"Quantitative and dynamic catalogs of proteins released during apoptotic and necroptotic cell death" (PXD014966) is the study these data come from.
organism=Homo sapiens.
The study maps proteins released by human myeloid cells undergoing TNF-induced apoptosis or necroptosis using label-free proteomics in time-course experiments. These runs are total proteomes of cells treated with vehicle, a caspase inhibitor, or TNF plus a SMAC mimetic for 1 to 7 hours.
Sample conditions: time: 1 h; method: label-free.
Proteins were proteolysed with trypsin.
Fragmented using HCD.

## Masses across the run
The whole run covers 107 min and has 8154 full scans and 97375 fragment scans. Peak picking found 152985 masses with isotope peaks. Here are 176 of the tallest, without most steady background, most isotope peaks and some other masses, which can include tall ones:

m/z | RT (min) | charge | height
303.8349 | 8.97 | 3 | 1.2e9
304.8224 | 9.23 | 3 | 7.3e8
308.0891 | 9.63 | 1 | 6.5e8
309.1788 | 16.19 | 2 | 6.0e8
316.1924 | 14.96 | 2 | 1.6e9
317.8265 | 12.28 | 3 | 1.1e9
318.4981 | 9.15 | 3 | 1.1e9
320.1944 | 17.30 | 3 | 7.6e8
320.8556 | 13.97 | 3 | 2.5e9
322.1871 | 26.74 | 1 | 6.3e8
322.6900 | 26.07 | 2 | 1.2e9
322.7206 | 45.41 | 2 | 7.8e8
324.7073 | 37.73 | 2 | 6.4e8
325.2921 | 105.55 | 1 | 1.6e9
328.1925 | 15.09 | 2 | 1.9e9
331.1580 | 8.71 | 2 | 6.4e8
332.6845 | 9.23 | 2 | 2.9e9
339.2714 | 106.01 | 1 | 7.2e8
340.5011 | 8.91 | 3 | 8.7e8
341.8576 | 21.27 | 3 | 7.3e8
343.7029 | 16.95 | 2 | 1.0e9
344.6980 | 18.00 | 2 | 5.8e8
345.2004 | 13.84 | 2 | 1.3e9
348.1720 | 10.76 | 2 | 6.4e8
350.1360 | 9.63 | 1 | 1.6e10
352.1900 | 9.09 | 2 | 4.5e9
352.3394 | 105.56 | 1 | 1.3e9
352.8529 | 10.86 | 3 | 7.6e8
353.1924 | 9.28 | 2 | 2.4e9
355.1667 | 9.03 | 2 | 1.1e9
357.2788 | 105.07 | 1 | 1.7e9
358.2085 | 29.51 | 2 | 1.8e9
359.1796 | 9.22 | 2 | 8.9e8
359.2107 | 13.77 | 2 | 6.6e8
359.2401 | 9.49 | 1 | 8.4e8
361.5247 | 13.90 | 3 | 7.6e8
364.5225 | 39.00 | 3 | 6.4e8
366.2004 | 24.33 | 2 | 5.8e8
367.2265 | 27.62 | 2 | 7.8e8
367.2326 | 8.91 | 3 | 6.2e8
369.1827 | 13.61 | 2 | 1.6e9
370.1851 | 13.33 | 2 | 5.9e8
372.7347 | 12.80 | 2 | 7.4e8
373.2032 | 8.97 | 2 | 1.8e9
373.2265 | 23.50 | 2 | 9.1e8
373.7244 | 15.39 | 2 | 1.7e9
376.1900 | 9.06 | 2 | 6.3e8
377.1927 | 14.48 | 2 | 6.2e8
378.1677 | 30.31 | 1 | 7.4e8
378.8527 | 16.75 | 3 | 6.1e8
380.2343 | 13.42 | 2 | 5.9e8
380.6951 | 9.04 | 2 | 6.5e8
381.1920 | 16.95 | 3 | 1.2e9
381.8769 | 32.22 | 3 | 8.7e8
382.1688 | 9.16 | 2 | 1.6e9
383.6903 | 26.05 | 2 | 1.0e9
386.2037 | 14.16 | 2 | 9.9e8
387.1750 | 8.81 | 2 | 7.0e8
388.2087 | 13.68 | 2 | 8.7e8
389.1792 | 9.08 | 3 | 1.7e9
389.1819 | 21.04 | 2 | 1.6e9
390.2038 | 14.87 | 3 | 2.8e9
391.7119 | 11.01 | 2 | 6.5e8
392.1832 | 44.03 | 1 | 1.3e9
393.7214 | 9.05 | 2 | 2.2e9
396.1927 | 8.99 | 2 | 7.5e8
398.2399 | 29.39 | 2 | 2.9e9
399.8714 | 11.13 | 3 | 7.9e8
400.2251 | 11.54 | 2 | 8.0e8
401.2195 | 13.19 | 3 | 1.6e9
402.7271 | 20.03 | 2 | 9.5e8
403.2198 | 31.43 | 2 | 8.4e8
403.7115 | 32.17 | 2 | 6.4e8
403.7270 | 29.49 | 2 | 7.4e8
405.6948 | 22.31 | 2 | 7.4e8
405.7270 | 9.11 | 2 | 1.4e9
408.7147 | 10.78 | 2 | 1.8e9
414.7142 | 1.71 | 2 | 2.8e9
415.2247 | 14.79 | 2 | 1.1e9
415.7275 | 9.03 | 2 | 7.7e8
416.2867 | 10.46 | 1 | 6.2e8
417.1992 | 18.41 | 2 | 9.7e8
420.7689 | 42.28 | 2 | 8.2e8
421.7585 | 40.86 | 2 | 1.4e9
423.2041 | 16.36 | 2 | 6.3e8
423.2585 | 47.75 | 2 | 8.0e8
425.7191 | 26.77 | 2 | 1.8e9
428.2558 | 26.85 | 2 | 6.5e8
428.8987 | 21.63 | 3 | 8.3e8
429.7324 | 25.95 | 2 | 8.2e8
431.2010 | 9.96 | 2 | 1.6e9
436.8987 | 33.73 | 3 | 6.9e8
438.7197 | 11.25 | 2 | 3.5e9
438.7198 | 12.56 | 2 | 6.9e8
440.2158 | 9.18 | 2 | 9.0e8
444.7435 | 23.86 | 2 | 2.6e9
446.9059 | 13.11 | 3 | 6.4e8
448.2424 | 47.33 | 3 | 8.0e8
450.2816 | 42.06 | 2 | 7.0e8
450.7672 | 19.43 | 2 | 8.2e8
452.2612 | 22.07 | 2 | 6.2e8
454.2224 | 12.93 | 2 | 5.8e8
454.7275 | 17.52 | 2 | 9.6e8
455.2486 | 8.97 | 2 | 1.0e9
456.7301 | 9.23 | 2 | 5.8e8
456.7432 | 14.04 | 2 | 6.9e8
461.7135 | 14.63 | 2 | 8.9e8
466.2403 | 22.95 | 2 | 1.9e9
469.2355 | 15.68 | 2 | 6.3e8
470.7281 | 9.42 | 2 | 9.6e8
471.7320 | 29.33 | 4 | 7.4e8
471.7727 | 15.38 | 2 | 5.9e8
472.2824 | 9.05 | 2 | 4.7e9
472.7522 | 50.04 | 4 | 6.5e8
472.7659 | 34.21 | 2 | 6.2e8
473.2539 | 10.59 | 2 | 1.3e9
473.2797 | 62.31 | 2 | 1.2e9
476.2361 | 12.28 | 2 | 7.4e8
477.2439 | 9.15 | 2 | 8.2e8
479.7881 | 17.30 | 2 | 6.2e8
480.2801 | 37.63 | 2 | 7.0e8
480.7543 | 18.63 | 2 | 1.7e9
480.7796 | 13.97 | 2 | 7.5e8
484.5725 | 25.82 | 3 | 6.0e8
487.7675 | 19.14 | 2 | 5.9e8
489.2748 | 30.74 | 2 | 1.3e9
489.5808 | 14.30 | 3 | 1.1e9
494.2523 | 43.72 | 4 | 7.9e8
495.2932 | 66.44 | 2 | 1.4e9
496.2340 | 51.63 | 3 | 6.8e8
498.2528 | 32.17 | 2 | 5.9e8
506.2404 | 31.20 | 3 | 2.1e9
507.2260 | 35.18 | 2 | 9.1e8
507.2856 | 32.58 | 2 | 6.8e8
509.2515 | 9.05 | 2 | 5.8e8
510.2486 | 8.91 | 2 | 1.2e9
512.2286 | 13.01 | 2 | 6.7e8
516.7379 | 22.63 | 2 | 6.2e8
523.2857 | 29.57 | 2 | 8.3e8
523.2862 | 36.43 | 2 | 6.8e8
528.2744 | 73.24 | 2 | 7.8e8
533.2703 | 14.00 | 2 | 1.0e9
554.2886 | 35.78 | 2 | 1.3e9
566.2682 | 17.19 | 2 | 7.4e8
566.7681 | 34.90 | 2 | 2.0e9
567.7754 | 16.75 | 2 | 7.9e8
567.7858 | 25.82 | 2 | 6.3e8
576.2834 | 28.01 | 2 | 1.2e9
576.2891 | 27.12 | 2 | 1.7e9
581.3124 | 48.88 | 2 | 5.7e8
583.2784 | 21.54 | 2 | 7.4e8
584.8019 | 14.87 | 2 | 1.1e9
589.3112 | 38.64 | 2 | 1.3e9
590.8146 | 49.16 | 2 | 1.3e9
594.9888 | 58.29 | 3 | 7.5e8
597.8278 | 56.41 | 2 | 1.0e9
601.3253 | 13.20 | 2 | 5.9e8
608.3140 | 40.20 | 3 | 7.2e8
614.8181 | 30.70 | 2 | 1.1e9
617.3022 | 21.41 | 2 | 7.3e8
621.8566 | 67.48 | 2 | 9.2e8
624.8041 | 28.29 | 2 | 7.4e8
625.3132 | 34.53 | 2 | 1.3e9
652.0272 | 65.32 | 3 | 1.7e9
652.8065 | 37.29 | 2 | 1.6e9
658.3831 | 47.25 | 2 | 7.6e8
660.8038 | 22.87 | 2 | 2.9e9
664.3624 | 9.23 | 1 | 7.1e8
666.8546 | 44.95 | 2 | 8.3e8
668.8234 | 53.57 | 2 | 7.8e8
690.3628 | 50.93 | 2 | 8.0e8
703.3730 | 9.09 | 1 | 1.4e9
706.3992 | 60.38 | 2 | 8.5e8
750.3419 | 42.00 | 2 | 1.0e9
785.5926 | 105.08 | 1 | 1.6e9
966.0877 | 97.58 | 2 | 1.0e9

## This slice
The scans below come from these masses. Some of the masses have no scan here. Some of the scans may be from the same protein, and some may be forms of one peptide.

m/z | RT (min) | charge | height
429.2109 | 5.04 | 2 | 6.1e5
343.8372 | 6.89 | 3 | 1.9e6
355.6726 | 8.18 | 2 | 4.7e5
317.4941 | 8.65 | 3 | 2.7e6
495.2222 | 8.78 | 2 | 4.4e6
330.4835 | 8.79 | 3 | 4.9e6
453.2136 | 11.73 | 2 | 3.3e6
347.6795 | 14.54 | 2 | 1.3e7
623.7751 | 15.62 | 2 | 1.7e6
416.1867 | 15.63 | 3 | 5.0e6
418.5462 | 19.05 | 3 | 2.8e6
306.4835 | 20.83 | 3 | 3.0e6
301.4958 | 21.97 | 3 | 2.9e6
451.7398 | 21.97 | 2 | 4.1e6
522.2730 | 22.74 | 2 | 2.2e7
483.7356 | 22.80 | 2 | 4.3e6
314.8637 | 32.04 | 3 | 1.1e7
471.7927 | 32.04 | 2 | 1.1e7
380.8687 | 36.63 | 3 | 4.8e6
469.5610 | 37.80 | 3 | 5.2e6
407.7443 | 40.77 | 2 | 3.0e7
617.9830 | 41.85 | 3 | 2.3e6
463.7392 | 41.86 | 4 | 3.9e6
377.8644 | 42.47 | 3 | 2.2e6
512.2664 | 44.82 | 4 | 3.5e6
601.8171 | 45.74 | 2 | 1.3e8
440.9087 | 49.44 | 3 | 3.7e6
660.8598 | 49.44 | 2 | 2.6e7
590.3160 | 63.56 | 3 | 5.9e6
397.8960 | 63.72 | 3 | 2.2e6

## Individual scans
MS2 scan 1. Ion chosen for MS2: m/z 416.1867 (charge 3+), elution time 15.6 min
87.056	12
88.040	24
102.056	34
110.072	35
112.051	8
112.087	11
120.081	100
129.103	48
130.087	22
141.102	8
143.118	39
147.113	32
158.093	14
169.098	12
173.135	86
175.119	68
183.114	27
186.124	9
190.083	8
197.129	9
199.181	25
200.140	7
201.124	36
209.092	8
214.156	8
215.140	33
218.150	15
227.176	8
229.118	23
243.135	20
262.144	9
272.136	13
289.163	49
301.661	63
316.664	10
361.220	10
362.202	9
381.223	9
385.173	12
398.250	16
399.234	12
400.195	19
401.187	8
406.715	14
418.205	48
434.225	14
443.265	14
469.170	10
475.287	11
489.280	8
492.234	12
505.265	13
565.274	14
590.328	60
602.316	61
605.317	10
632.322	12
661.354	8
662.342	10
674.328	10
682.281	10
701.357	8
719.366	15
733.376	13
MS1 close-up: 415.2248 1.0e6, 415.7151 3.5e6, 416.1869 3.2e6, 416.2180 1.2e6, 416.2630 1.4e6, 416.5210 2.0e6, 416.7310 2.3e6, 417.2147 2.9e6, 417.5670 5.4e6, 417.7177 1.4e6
Suggested sequence: NVHSEDFENR
Match confidence: 90%
Peak assignments: 175.119 is y1; 289.163 is y2; 418.205 is y3; 565.274 is y4; 682.281 is b6; 158.093 is y1-NH3; 272.136 is y2-NH3; 400.195 is y3-H2O; 87.056 is a1; 186.124 is a2; 469.170 is int(HSED); 88.040 is immonium D; 102.056 is immonium E; 110.072 is immonium H; 112.087 is immonium R-NH3; 120.081 is immonium F

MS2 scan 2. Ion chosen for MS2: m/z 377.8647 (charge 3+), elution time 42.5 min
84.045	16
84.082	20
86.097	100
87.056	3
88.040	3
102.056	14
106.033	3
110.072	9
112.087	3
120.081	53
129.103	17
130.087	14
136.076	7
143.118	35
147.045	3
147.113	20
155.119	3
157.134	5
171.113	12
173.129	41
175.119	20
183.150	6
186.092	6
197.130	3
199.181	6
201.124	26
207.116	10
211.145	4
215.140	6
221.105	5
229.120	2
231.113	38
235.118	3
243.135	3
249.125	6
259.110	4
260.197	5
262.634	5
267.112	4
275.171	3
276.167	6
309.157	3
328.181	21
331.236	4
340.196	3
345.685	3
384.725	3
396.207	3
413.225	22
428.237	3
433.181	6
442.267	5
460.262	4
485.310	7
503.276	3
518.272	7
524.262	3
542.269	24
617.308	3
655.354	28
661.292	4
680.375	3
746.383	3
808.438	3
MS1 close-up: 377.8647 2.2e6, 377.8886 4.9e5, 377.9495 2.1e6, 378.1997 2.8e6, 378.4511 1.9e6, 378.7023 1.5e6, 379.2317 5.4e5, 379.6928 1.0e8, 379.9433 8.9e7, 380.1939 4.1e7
Suggested sequence: EFSIIEHTR
Match confidence: 99%
Peak assignments: 175.119 is y1; 276.167 is y2; 413.225 is y3; 207.116 is y3++; 542.269 is y4; 655.354 is y5; 328.181 is y5++; 384.725 is y6++; 428.237 is y7++; 524.262 is y4-H2O; 262.634 is y4-H2O++; 259.110 is b2-H2O; 102.056 is a1; 249.125 is a2; 173.129 is int(SI-CO); 201.124 is int(SI); 215.140 is int(IE-CO); 243.135 is int(IE); 84.045 is immonium E-H2O; 86.097 is immonium L/I; 110.072 is immonium H; 112.087 is immonium R-NH3; 120.081 is immonium F

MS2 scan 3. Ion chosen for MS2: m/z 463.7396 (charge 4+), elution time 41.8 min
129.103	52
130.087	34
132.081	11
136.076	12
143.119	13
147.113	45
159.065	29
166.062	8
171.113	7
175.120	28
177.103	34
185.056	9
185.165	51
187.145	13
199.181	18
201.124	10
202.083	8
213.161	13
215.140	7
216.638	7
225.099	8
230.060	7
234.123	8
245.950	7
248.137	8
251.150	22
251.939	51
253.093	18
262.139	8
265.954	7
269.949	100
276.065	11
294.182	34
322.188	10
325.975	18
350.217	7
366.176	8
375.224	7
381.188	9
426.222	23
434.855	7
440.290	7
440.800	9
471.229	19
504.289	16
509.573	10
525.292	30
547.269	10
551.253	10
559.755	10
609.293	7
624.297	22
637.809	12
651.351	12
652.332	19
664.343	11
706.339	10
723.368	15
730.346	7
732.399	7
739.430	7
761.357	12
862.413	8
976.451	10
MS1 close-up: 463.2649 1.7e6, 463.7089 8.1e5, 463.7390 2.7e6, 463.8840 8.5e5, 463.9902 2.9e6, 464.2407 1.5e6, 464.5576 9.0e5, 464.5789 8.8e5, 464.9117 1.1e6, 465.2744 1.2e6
Suggested sequence: VLLDHGAGINTHSNEFK
Match confidence: 99%
Peak assignments: 147.113 is y1; 294.182 is y2; 624.297 is y5; 761.357 is y6; 381.188 is y6++; 862.413 is y7; 976.451 is y8; 609.293 is y11++; 637.809 is y12++; 706.339 is y13++; 471.229 is y13+++; 509.573 is y14+++; 547.269 is y15+++; 213.161 is b2; 129.103 is y1-H2O; 130.087 is y1-NH3; 185.165 is a2; 366.176 is int(LDH)

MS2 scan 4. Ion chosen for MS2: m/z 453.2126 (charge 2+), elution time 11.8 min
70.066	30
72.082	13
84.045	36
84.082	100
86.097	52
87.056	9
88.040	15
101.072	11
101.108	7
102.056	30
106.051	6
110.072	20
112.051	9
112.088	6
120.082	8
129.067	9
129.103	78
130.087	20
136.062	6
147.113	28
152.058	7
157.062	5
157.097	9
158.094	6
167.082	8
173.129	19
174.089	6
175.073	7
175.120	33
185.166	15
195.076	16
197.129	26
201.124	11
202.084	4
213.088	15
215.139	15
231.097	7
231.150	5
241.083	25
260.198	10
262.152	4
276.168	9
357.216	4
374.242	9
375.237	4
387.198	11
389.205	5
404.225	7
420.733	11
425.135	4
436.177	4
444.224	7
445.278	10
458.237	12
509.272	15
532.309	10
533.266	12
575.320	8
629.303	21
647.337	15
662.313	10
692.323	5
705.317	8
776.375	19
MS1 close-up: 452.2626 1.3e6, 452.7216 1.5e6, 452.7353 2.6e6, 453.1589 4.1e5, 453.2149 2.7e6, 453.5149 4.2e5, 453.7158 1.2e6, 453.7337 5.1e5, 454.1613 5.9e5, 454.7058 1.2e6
Suggested sequence: EEDSANLK
Match confidence: 99%
Peak assignments: 147.113 is y1; 260.198 is y2; 374.242 is y3; 445.278 is y4; 532.309 is y5; 647.337 is y6; 776.375 is y7; 129.103 is y1-H2O; 130.087 is y1-NH3; 357.216 is y3-NH3; 241.083 is b2-H2O; 102.056 is a1; 231.097 is a2; 84.045 is immonium E-H2O; 84.082 is immonium K-NH3; 86.097 is immonium L/I; 87.056 is immonium N; 88.040 is immonium D; 101.108 is immonium K

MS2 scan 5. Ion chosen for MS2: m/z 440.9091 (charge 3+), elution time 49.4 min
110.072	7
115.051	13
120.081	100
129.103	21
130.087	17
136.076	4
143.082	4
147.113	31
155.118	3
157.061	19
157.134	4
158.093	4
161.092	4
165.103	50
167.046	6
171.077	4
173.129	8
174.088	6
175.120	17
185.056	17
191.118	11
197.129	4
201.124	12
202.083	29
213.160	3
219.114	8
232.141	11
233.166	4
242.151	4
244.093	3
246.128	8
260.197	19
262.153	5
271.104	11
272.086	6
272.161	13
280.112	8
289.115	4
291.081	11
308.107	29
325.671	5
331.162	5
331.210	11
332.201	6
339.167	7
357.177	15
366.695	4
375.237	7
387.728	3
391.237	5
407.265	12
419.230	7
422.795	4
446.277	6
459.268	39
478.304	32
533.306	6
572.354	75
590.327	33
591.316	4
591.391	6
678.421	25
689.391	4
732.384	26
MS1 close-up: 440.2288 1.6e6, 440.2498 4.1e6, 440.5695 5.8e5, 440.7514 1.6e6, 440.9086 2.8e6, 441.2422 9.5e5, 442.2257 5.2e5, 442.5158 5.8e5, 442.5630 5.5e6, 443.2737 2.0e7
Suggested sequence: TSAALSTVGSAISR
Match confidence: 90%
Peak assignments: 175.120 is y1; 262.153 is y2; 375.237 is y3; 446.277 is y4; 533.306 is y5; 590.327 is y6; 689.391 is y7; 331.162 is b4; 158.093 is y1-NH3; 171.077 is b2-H2O; 161.092 is a2
Further peaks fit a co-eluting peptide: SNSLAFIK (2+), giving 147.113 is y1; 202.083 is b2; 260.197 is y2; 289.115 is b3; 407.265 is y3; 478.304 is y4; 591.391 is y5; 678.421 is y6

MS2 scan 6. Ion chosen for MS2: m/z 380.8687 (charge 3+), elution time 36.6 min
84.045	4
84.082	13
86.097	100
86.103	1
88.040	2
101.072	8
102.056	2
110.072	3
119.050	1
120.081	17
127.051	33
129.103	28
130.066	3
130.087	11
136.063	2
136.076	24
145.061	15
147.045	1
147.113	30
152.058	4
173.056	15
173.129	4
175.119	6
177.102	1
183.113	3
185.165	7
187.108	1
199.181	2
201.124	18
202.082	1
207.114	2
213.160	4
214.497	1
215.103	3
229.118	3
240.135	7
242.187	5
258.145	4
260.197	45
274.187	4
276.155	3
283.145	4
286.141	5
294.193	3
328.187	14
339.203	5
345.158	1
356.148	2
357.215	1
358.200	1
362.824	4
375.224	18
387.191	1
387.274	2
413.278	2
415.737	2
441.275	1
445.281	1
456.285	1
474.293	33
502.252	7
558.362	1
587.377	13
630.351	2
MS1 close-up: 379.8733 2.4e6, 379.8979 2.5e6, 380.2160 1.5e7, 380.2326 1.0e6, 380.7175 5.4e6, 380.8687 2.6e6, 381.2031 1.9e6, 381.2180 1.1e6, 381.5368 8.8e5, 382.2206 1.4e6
Suggested sequence: YFSLKPEEK
Match confidence: 99%
Peak assignments: 147.113 is y1; 276.155 is y2; 502.252 is y4; 630.351 is y5; 415.737 is y7++; 129.103 is y1-H2O; 130.087 is y1-NH3; 258.145 is y2-H2O; 130.066 is y2-NH3++; 387.191 is y3-H2O; 283.145 is a2; 356.148 is int(PEE); 84.045 is immonium E-H2O; 84.082 is immonium K-NH3; 86.097 is immonium L/I; 102.056 is immonium E; 120.081 is immonium F; 136.076 is immonium Y

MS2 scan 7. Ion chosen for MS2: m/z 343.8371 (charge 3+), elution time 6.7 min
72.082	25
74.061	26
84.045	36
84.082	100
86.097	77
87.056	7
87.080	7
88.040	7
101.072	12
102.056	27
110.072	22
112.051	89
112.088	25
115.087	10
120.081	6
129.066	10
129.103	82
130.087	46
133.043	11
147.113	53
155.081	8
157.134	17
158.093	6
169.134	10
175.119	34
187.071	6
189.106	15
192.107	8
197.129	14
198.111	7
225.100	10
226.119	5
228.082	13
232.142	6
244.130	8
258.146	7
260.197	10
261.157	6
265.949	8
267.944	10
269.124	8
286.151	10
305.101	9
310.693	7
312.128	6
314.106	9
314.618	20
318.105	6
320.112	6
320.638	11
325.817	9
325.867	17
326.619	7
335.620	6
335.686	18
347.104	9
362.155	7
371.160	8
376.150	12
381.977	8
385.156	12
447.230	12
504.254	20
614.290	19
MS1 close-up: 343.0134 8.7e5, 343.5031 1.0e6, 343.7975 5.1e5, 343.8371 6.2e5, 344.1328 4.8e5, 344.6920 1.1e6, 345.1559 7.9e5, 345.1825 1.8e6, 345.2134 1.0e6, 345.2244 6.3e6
Suggested sequence: ERHC(+57.02)GELK selected as M+1
Match confidence: 90%
Peak assignments: 147.113 is y1; 74.061 is y1++; 260.197 is y2; 286.151 is b2; 320.638 is b5++; 385.156 is b6++; 129.103 is y1-H2O; 130.087 is y1-NH3; 269.124 is b2-NH3; 376.150 is b6-H2O++; 102.056 is a1; 347.104 is int(C(+57.02)GE); 84.045 is immonium E-H2O; 84.082 is immonium K-NH3; 86.097 is immonium L/I; 110.072 is immonium H; 112.088 is immonium R-NH3; 133.043 is immonium C(cam)

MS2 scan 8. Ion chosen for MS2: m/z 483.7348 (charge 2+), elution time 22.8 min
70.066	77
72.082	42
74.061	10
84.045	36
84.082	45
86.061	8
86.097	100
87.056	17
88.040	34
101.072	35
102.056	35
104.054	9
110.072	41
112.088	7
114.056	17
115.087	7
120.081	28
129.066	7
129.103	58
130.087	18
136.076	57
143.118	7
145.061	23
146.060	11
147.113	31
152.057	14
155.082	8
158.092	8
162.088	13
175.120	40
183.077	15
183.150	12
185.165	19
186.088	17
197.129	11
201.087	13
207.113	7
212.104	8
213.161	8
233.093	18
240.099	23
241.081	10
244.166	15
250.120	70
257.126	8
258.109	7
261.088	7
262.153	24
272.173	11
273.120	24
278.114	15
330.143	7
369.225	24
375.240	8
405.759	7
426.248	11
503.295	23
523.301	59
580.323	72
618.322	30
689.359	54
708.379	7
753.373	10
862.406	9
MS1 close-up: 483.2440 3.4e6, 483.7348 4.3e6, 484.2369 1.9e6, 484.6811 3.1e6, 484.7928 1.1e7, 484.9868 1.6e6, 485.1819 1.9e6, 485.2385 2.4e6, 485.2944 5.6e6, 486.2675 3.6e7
Suggested sequence: NYADQISR
Match confidence: 99%
Peak assignments: 175.120 is y1; 262.153 is y2; 375.240 is y3; 503.295 is y4; 618.322 is y5; 689.359 is y6; 278.114 is b2; 158.092 is y1-NH3; 261.088 is b2-NH3; 87.056 is a1; 250.120 is a2; 84.045 is immonium Q-NH3; 86.097 is immonium L/I; 88.040 is immonium D; 101.072 is immonium Q; 112.088 is immonium R-NH3; 136.076 is immonium Y

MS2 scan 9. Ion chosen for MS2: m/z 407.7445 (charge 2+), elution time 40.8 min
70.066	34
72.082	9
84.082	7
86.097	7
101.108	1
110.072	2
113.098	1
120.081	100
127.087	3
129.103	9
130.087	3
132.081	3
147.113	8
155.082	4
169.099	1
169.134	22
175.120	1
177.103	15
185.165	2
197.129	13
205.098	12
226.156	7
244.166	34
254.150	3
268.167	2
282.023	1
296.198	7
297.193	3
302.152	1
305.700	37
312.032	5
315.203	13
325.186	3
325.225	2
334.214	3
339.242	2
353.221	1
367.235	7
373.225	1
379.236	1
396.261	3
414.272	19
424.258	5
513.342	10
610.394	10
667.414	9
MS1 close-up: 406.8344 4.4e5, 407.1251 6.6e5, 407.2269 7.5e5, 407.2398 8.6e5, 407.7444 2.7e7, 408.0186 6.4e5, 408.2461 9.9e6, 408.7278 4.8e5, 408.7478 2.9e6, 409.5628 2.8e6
Suggested sequence: FGPVVAPK
Match confidence: 99%
Peak assignments: 147.113 is y1; 244.166 is y2; 315.203 is y3; 414.272 is y4; 513.342 is y5; 610.394 is y6; 305.700 is y6++; 667.414 is y7; 334.214 is y7++; 205.098 is b2; 302.152 is b3; 129.103 is y1-H2O; 130.087 is y1-NH3; 226.156 is y2-H2O; 297.193 is y3-H2O; 396.261 is y4-H2O; 177.103 is a2; 127.087 is int(GP-CO); 155.082 is int(GP); 169.099 is int(AP); 169.134 is int(PV-CO); 197.129 is int(PV); 254.150 is int(GPV); 268.167 is int(VAP); 296.198 is int(PVV); 353.221 is int(GPVV); 367.235 is int(PVVA); 70.066 is immonium P; 72.082 is immonium V; 84.082 is immonium K-NH3; 101.108 is immonium K; 120.081 is immonium F

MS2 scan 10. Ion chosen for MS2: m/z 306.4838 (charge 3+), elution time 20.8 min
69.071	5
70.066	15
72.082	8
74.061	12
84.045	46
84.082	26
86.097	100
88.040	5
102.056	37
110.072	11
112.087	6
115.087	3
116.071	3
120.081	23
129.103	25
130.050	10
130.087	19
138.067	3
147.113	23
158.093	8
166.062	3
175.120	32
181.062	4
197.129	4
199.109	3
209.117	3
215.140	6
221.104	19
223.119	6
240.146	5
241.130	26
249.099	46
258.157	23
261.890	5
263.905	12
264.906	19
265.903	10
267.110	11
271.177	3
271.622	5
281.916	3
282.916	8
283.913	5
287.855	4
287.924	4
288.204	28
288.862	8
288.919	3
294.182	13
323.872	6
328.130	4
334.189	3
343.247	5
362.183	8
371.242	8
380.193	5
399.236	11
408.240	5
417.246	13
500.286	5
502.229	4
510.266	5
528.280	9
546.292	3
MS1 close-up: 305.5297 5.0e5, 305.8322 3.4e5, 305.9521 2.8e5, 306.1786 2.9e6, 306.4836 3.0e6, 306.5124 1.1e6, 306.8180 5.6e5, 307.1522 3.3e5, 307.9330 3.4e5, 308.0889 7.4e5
Suggested sequence: EHIEDFK
Match confidence: 85%
Competing matches: something unlisted 15%
Peak assignments: 147.113 is y1; 74.061 is y1++; 294.182 is y2; 267.110 is b2; 380.193 is b3; 129.103 is y1-H2O; 130.087 is y1-NH3; 249.099 is b2-H2O; 362.183 is b3-H2O; 102.056 is a1; 84.045 is immonium E-H2O; 84.082 is immonium K-NH3; 86.097 is immonium L/I; 88.040 is immonium D; 110.072 is immonium H; 120.081 is immonium F
Further peaks fit a co-eluting peptide: TRLEEIR (3+), giving 175.120 is y1; 258.157 is b2; 288.204 is y2; 371.242 is b3; 417.246 is y3; 500.286 is b4; 546.292 is y4

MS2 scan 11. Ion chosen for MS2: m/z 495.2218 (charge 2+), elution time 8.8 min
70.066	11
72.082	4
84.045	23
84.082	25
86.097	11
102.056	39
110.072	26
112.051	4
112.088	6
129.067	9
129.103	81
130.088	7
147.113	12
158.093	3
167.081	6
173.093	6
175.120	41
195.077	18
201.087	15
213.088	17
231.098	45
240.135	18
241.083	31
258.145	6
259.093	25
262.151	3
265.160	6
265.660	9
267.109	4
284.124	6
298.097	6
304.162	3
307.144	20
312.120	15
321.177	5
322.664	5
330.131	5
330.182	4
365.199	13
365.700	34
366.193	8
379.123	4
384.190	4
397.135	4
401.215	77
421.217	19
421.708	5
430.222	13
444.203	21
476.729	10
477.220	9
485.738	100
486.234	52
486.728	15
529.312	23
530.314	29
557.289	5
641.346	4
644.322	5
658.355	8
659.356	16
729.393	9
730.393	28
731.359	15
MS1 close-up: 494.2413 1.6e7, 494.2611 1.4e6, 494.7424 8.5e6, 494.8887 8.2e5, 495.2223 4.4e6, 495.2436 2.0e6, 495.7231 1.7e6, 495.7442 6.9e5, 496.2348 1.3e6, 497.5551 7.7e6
Suggested sequence: EESSIHC(+57.02)K
Match confidence: 99%
Peak assignments: 147.113 is y1; 307.144 is y2; 444.203 is y3; 557.289 is y4; 644.322 is y5; 322.664 is y5++; 731.359 is y6; 259.093 is b2; 129.103 is y1-H2O; 130.088 is y1-NH3; 241.083 is b2-H2O; 102.056 is a1; 231.098 is a2; 84.045 is immonium E-H2O; 84.082 is immonium K-NH3; 86.097 is immonium L/I; 110.072 is immonium H
Further peaks fit a co-eluting peptide: EEAEKPER (2+), giving 175.120 is y1; 304.162 is y2; 330.131 is b3; 401.215 is y3; 529.312 is y4; 658.355 is y5; 729.393 is y6

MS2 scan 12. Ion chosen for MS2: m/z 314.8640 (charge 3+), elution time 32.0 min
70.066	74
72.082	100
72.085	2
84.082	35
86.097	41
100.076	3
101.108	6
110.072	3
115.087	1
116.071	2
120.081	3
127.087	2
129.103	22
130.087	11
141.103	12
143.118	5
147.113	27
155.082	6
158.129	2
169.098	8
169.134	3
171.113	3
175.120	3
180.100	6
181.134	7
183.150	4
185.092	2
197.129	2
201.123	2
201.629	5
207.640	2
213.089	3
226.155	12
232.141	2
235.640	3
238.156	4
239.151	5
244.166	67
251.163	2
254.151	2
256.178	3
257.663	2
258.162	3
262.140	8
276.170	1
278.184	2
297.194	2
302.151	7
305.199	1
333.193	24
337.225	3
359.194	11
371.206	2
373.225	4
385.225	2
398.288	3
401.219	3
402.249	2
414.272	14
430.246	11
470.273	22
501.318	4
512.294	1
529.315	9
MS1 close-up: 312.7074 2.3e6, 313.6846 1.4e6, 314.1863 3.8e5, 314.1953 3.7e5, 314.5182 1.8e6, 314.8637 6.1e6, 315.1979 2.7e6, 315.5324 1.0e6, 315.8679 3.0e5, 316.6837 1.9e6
Relative to scan 9, the neutral mass is about 128.10 Da heavier. Recurring here: scan 9's y1, y2 and y4. Shifted by that mass: that scan's b2 to 333.193 (b3 here), b3 to 430.246 (b4 here).
Suggested sequence: KFGPVVAPK
Match confidence: 99%
Peak assignments: 147.113 is y1; 244.166 is y2; 414.272 is y4; 207.640 is y4++; 276.170 is b2; 333.193 is b3; 430.246 is b4; 529.315 is b5; 129.103 is y1-H2O; 130.087 is y1-NH3; 226.155 is y2-H2O; 297.194 is y3-H2O; 258.162 is b2-H2O; 512.294 is b5-NH3; 101.108 is a1; 305.199 is a3; 402.249 is a4; 501.318 is a5; 127.087 is int(GP-CO); 141.103 is int(AP-CO); 143.118 is int(VA-CO); 155.082 is int(GP); 169.098 is int(AP); 169.134 is int(PV-CO); 171.113 is int(VA); 197.129 is int(PV); 254.151 is int(GPV); 302.151 is int(FGP); 401.219 is int(FGPV); 70.066 is immonium P; 72.082 is immonium V; 84.082 is immonium K-NH3; 120.081 is immonium F

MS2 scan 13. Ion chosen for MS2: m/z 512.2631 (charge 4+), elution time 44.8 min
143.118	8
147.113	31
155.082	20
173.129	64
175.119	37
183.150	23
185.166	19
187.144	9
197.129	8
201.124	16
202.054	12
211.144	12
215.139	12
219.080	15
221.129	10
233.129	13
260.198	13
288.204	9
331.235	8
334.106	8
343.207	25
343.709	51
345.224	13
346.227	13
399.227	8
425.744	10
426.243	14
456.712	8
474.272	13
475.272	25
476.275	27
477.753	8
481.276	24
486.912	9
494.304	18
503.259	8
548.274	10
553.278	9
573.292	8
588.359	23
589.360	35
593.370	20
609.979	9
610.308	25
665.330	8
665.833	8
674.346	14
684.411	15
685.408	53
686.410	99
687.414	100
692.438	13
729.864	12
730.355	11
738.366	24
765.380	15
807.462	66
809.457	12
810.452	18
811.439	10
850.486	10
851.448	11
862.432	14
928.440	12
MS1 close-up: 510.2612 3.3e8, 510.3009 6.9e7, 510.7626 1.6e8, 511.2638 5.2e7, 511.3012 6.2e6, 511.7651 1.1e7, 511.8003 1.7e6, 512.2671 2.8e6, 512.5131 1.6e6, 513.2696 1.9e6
Suggested sequence: SIQEIQELDKDDESLRK
Match confidence: 90%
Peak assignments: 147.113 is y1; 862.432 is y7; 553.278 is y9++; 674.346 is y11++; 738.366 is y12++; 573.292 is y14+++; 201.124 is b2; 665.330 is y11-H2O++; 665.833 is y11-NH3++; 729.864 is y12-NH3++; 173.129 is a2

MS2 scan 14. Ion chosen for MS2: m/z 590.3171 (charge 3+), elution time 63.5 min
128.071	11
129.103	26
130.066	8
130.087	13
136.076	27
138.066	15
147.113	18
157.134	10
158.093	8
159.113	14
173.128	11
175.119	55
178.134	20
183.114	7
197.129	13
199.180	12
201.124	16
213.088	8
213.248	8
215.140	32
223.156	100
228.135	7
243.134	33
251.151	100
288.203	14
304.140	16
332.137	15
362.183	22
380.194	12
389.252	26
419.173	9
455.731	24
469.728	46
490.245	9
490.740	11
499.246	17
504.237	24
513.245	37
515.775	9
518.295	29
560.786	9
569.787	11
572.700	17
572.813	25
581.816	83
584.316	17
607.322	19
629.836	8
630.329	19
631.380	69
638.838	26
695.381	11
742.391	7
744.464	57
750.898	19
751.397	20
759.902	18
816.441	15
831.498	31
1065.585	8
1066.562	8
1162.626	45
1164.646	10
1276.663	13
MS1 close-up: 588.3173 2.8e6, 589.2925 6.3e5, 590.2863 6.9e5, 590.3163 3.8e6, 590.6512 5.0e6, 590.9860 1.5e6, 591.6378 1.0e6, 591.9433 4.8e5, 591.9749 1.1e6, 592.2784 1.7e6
Suggested sequence: HLEINPD(-18.01)HSIIETLR
Match confidence: 85%
Competing matches: something unlisted 15%
Peak assignments: 175.119 is y1; 288.203 is y2; 389.252 is y3; 518.295 is y4; 631.380 is y5; 744.464 is y6; 831.498 is y7; 1162.626 is y10; 581.816 is y10++; 1276.663 is y11; 638.838 is y11++; 695.381 is y12++; 759.902 is y13++; 816.441 is y14++; 251.151 is b2; 380.194 is b3; 607.322 is b5; 469.728 is b8++; 513.245 is b9++; 569.787 is b10++; 158.093 is y1-NH3; 572.813 is y10-H2O++; 629.836 is y11-H2O++; 630.329 is y11-NH3++; 750.898 is y13-H2O++; 362.183 is b3-H2O; 504.237 is b9-H2O++; 560.786 is b10-H2O++; 223.156 is a2; 584.316 is p-H2O+++; 173.128 is int(SI-CO); 183.114 is int(SI-H2O); 197.129 is int(TL-H2O); 201.124 is int(SI); 215.140 is int(TL); 228.135 is int(IN); 243.134 is int(LE); 332.137 is int(PD(-18.01)H); 751.397 is y13-H2O++ 13C

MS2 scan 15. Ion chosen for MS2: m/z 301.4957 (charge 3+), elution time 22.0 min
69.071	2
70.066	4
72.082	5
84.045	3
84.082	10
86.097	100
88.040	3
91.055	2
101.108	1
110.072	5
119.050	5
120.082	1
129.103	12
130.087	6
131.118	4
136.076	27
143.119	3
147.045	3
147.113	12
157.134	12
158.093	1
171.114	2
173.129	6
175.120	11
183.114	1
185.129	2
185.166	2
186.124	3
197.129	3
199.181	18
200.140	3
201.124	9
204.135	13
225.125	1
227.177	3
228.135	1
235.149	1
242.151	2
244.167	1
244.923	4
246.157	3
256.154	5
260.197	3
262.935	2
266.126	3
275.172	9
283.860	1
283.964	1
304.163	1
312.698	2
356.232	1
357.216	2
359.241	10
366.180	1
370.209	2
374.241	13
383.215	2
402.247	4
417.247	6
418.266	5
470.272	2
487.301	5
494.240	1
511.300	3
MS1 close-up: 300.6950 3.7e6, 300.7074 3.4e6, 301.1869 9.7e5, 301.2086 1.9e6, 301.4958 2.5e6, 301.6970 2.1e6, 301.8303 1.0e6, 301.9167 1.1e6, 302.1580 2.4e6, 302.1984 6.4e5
Suggested sequence: YDLHQVK
Match confidence: 99%
Peak assignments: 147.113 is y1; 374.241 is y3; 511.300 is y4; 256.154 is y4++; 312.698 is y5++; 370.209 is y6++; 129.103 is y1-H2O; 130.087 is y1-NH3; 356.232 is y3-H2O; 357.216 is y3-NH3; 200.140 is int(QV-CO); 228.135 is int(QV); 266.126 is int(HQ); 366.180 is int(DLH); 494.240 is int(DLHQ); 72.082 is immonium V; 84.045 is immonium Q-NH3; 84.082 is immonium K-NH3; 86.097 is immonium L/I; 88.040 is immonium D; 101.108 is immonium K; 110.072 is immonium H; 136.076 is immonium Y

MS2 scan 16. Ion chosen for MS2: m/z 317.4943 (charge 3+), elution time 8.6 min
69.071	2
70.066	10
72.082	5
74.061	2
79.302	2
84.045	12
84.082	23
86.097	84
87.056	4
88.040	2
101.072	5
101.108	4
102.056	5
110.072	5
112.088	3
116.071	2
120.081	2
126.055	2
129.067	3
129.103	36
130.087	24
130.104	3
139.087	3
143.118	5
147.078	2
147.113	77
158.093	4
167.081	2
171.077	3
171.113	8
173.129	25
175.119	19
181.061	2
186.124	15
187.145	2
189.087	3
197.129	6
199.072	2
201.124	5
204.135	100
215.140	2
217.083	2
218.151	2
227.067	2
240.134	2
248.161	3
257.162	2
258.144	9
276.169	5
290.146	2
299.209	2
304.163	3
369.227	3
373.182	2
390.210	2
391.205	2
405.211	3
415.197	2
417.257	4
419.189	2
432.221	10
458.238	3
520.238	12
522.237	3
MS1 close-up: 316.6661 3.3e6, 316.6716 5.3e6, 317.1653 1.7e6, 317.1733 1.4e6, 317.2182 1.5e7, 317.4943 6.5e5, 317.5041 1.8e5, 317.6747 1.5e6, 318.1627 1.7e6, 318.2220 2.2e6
Suggested sequence: QSPPHGEAK
Match confidence: 35%
Competing matches: something unlisted 65%
Peak assignments: 147.113 is y1; 74.061 is y1++; 218.151 is y2; 129.103 is y1-H2O; 130.087 is y1-NH3; 201.124 is y2-NH3; 199.072 is b2-NH3; 101.072 is a1; 70.066 is immonium P; 84.045 is immonium E-H2O; 84.082 is immonium K-NH3; 101.108 is immonium K; 102.056 is immonium E; 110.072 is immonium H; 130.104 is y1-H2O 13C

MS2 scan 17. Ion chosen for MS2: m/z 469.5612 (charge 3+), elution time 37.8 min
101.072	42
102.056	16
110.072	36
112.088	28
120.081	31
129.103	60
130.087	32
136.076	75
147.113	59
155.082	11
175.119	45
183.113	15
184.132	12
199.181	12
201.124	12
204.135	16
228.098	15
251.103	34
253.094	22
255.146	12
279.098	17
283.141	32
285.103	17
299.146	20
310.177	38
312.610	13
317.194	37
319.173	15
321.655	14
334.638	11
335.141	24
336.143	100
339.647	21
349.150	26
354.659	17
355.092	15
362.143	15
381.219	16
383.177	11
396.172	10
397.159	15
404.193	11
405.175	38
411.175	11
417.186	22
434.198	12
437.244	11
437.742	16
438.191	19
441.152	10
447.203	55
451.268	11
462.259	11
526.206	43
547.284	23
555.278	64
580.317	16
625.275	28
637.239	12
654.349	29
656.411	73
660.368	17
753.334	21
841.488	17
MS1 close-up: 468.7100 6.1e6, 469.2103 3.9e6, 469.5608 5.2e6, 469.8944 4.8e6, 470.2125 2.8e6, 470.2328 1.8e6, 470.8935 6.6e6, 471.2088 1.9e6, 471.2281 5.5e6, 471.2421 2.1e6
Suggested sequence: SWHDVQVSSAYK
Match confidence: 99%
Peak assignments: 147.113 is y1; 310.177 is y2; 555.278 is y5; 654.349 is y6; 411.175 is b3; 526.206 is b4; 625.275 is b5; 753.334 is b6; 129.103 is y1-H2O; 130.087 is y1-NH3; 101.072 is immonium Q; 110.072 is immonium H; 136.076 is immonium Y

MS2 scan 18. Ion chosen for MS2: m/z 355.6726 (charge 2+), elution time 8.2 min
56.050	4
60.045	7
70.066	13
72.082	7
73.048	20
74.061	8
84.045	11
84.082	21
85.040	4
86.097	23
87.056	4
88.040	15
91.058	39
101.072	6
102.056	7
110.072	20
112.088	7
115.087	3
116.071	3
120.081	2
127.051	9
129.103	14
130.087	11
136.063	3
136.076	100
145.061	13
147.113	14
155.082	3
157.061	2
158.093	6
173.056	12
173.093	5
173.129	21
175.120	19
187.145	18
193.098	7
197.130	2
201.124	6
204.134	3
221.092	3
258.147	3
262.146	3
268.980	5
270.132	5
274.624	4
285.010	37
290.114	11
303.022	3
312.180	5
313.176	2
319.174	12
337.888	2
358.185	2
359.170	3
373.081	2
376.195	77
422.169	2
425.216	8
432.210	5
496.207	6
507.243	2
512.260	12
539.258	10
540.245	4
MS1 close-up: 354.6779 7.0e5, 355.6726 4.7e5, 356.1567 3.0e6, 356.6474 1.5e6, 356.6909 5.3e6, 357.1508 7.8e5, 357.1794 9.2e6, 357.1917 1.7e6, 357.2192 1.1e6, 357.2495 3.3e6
Suggested sequence: no reliable match

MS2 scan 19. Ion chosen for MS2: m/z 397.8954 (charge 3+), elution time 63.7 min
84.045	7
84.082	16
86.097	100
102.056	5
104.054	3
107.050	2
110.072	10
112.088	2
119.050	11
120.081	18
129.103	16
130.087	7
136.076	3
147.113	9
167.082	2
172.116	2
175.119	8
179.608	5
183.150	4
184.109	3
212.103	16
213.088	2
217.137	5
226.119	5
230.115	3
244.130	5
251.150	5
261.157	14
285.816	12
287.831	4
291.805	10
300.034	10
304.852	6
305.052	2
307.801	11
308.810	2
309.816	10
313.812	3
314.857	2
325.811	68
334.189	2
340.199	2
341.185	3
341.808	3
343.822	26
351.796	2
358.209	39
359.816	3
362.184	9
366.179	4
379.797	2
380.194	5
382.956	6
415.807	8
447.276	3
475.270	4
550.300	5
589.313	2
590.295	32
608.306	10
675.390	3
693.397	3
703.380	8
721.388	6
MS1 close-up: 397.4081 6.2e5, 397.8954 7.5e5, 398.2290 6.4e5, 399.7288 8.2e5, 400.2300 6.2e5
Suggested sequence: ELHIN(+0.98)LIPNK
Match confidence: 98%
Peak assignments: 147.113 is y1; 261.157 is y2; 358.209 is y3; 179.608 is y3++; 380.194 is b3; 608.306 is b5; 721.388 is b6; 129.103 is y1-H2O; 130.087 is y1-NH3; 244.130 is y2-NH3; 340.199 is y3-H2O; 341.185 is y3-NH3; 362.184 is b3-H2O; 590.295 is b5-H2O; 703.380 is b6-H2O; 102.056 is a1; 693.397 is a6; 184.109 is int(PN-CO); 212.103 is int(PN); 251.150 is int(LH); 366.179 is int(HIN(+0.98)); 84.045 is immonium E-H2O; 84.082 is immonium K-NH3; 86.097 is immonium L/I; 110.072 is immonium H

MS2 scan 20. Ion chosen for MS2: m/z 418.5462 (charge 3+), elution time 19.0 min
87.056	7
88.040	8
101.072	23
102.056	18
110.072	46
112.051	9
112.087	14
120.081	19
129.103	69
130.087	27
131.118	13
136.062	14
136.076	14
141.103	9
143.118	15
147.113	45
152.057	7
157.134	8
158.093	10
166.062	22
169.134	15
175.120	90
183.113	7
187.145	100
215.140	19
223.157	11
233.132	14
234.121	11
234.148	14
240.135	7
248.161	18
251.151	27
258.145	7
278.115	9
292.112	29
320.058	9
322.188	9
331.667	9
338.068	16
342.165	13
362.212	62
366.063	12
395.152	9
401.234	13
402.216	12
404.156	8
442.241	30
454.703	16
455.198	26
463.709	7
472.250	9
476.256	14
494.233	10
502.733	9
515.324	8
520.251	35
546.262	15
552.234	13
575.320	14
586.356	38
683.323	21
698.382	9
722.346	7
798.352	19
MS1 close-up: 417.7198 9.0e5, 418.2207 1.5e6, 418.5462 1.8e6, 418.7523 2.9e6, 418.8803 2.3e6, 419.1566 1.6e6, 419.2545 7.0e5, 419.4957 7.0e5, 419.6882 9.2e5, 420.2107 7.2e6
Suggested sequence: TLLSESSSQSSK
Match confidence: 90%
Peak assignments: 147.113 is y1; 234.148 is y2; 463.709 is y9++; 520.251 is y10++; 215.140 is b2; 129.103 is y1-H2O; 130.087 is y1-NH3; 454.703 is y9-H2O++; 455.198 is y9-NH3++; 187.145 is a2; 101.072 is immonium Q; 102.056 is immonium E

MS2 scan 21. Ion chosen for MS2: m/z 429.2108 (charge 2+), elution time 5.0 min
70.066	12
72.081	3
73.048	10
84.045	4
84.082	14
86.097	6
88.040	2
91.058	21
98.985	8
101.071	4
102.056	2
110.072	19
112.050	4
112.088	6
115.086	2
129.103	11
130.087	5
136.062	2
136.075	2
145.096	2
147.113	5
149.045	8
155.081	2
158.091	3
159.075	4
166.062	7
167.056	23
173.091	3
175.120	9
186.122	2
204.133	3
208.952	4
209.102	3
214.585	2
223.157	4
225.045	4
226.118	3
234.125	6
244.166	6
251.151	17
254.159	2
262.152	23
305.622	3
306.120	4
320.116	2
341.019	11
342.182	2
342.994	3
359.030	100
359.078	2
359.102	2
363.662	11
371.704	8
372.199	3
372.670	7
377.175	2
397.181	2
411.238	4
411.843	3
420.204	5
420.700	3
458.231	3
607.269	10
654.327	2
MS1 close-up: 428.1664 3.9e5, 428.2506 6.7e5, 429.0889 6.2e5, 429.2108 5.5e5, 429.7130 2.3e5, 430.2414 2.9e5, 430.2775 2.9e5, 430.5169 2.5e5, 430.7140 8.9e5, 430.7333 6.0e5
Suggested sequence: LHTEDSR
Match confidence: 98%
Peak assignments: 175.120 is y1; 262.152 is y2; 377.175 is y3; 607.269 is y5; 372.670 is y6++; 251.151 is b2; 158.091 is y1-NH3; 363.662 is y6-H2O++; 223.157 is a2; 420.204 is p-H2O++; 420.700 is p-NH3++; 84.045 is immonium E-H2O; 86.097 is immonium L/I; 88.040 is immonium D; 102.056 is immonium E; 110.072 is immonium H; 112.088 is immonium R-NH3

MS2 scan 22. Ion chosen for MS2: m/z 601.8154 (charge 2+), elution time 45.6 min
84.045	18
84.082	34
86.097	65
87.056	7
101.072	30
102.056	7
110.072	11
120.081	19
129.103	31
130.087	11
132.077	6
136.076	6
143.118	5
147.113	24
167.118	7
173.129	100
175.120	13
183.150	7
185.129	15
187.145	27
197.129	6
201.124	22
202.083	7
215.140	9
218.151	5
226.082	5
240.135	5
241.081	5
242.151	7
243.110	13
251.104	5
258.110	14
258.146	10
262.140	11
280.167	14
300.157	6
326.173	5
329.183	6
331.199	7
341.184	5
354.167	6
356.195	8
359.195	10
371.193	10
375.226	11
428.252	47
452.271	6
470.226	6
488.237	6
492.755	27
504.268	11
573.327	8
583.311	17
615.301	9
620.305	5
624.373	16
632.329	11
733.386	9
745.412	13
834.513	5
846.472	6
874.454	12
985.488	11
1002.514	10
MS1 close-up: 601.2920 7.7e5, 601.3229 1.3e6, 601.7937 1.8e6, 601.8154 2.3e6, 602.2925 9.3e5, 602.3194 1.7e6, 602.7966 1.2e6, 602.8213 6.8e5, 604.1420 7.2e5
Suggested sequence: SIQEIQELDK
Match confidence: 99%
Peak assignments: 147.113 is y1; 262.140 is y2; 375.226 is y3; 504.268 is y4; 632.329 is y5; 745.412 is y6; 874.454 is y7; 1002.514 is y8; 201.124 is b2; 329.183 is b3; 129.103 is y1-H2O; 130.087 is y1-NH3; 615.301 is y5-NH3; 985.488 is y8-NH3; 492.755 is y8-H2O++; 173.129 is a2; 371.193 is int(IQE); 84.045 is immonium E-H2O; 84.082 is immonium K-NH3; 86.097 is immonium L/I; 101.072 is immonium Q; 102.056 is immonium E

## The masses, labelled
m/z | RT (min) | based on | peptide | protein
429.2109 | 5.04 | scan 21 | LHTEDSR | KNL1
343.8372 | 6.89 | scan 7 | ERHC(+57.02)GELK selected as M+1 | TPD52L2
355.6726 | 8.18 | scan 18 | no label | -
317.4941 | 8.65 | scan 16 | QSPPHGEAK (only a guess) | ARFGEF1, if the peptide is right
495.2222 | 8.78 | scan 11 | EESSIHC(+57.02)K | ADNP
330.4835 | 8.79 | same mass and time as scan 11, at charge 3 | EESSIHC(+57.02)K | ADNP
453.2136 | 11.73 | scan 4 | EEDSANLK | CD2AP
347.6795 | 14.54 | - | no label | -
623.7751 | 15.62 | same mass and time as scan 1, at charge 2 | NVHSEDFENR | ADNP
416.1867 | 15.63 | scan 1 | NVHSEDFENR | ADNP
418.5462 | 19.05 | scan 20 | TLLSESSSQSSK | USP24
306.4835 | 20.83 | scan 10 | EHIEDFK | ADNP
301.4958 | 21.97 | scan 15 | YDLHQVK | MYBBP1A
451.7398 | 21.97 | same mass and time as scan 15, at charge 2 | YDLHQVK | MYBBP1A
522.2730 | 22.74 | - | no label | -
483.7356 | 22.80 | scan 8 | NYADQISR | SPAG9 (or a close relative)
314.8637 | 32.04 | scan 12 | KFGPVVAPK | ZYX
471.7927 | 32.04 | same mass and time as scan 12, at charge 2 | KFGPVVAPK | ZYX
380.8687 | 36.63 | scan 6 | YFSLKPEEK | CD2AP
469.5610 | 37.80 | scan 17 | SWHDVQVSSAYK | a variant or close relative of TPD52L2
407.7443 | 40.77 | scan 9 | FGPVVAPK | ZYX
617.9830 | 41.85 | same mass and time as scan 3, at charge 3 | VLLDHGAGINTHSNEFK | ANKHD1
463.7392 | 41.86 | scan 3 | VLLDHGAGINTHSNEFK | ANKHD1
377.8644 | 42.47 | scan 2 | EFSIIEHTR | KNL1
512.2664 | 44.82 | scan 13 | SIQEIQELDKDDESLRK | ARHGDIA
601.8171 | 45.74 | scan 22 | SIQEIQELDK | ARHGDIA
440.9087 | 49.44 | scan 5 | TSAALSTVGSAISR | TPD52L2
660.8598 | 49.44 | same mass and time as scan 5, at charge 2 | TSAALSTVGSAISR | TPD52L2
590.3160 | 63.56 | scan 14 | HLEINPD(-18.01)HSIIETLR | HSP90AA1
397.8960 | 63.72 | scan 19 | ELHIN(+0.98)LIPNK | HSP90AA1 (or a close relative)

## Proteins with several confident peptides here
- Scans 1, 10 and 11: 3 peptides of Activity-dependent neuroprotector homeobox protein (ADNP, Q9H2P0). These scans cover residues 33-39, 95-104 and 217-224 of its 1102 residues.
- Scans 2 and 21: 2 peptides of Outer kinetochore KNL1 complex subunit KNL1 (KNL1, Q8NG31). These scans cover residues 151-159 and 214-220 of its 2342 residues.
- Scans 4 and 6: 2 peptides of CD2-associated protein (CD2AP, Q9Y5K6). These scans cover residues 361-369 and 524-531 of its 639 residues.
- Scans 5, 7 and 17: 3 peptides of Tumor protein D54 (TPD52L2, O43399) or of its close relatives.
- Scans 9 and 12: 2 peptides of Zyxin (ZYX, Q15942). These scans cover residues 25-33 of its 572 residues.
- Scans 13 and 22: 2 peptides of Rho GDP-dissociation inhibitor 1 (ARHGDIA, P52565). These scans cover residues 34-50 of its 204 residues.
- Scans 14 and 19: 2 peptides of Heat shock protein HSP 90-alpha (HSP90AA1, P07900). These scans cover residues 75-84 and 633-647 of its 732 residues. 1 of the peptides could also come from a close relative.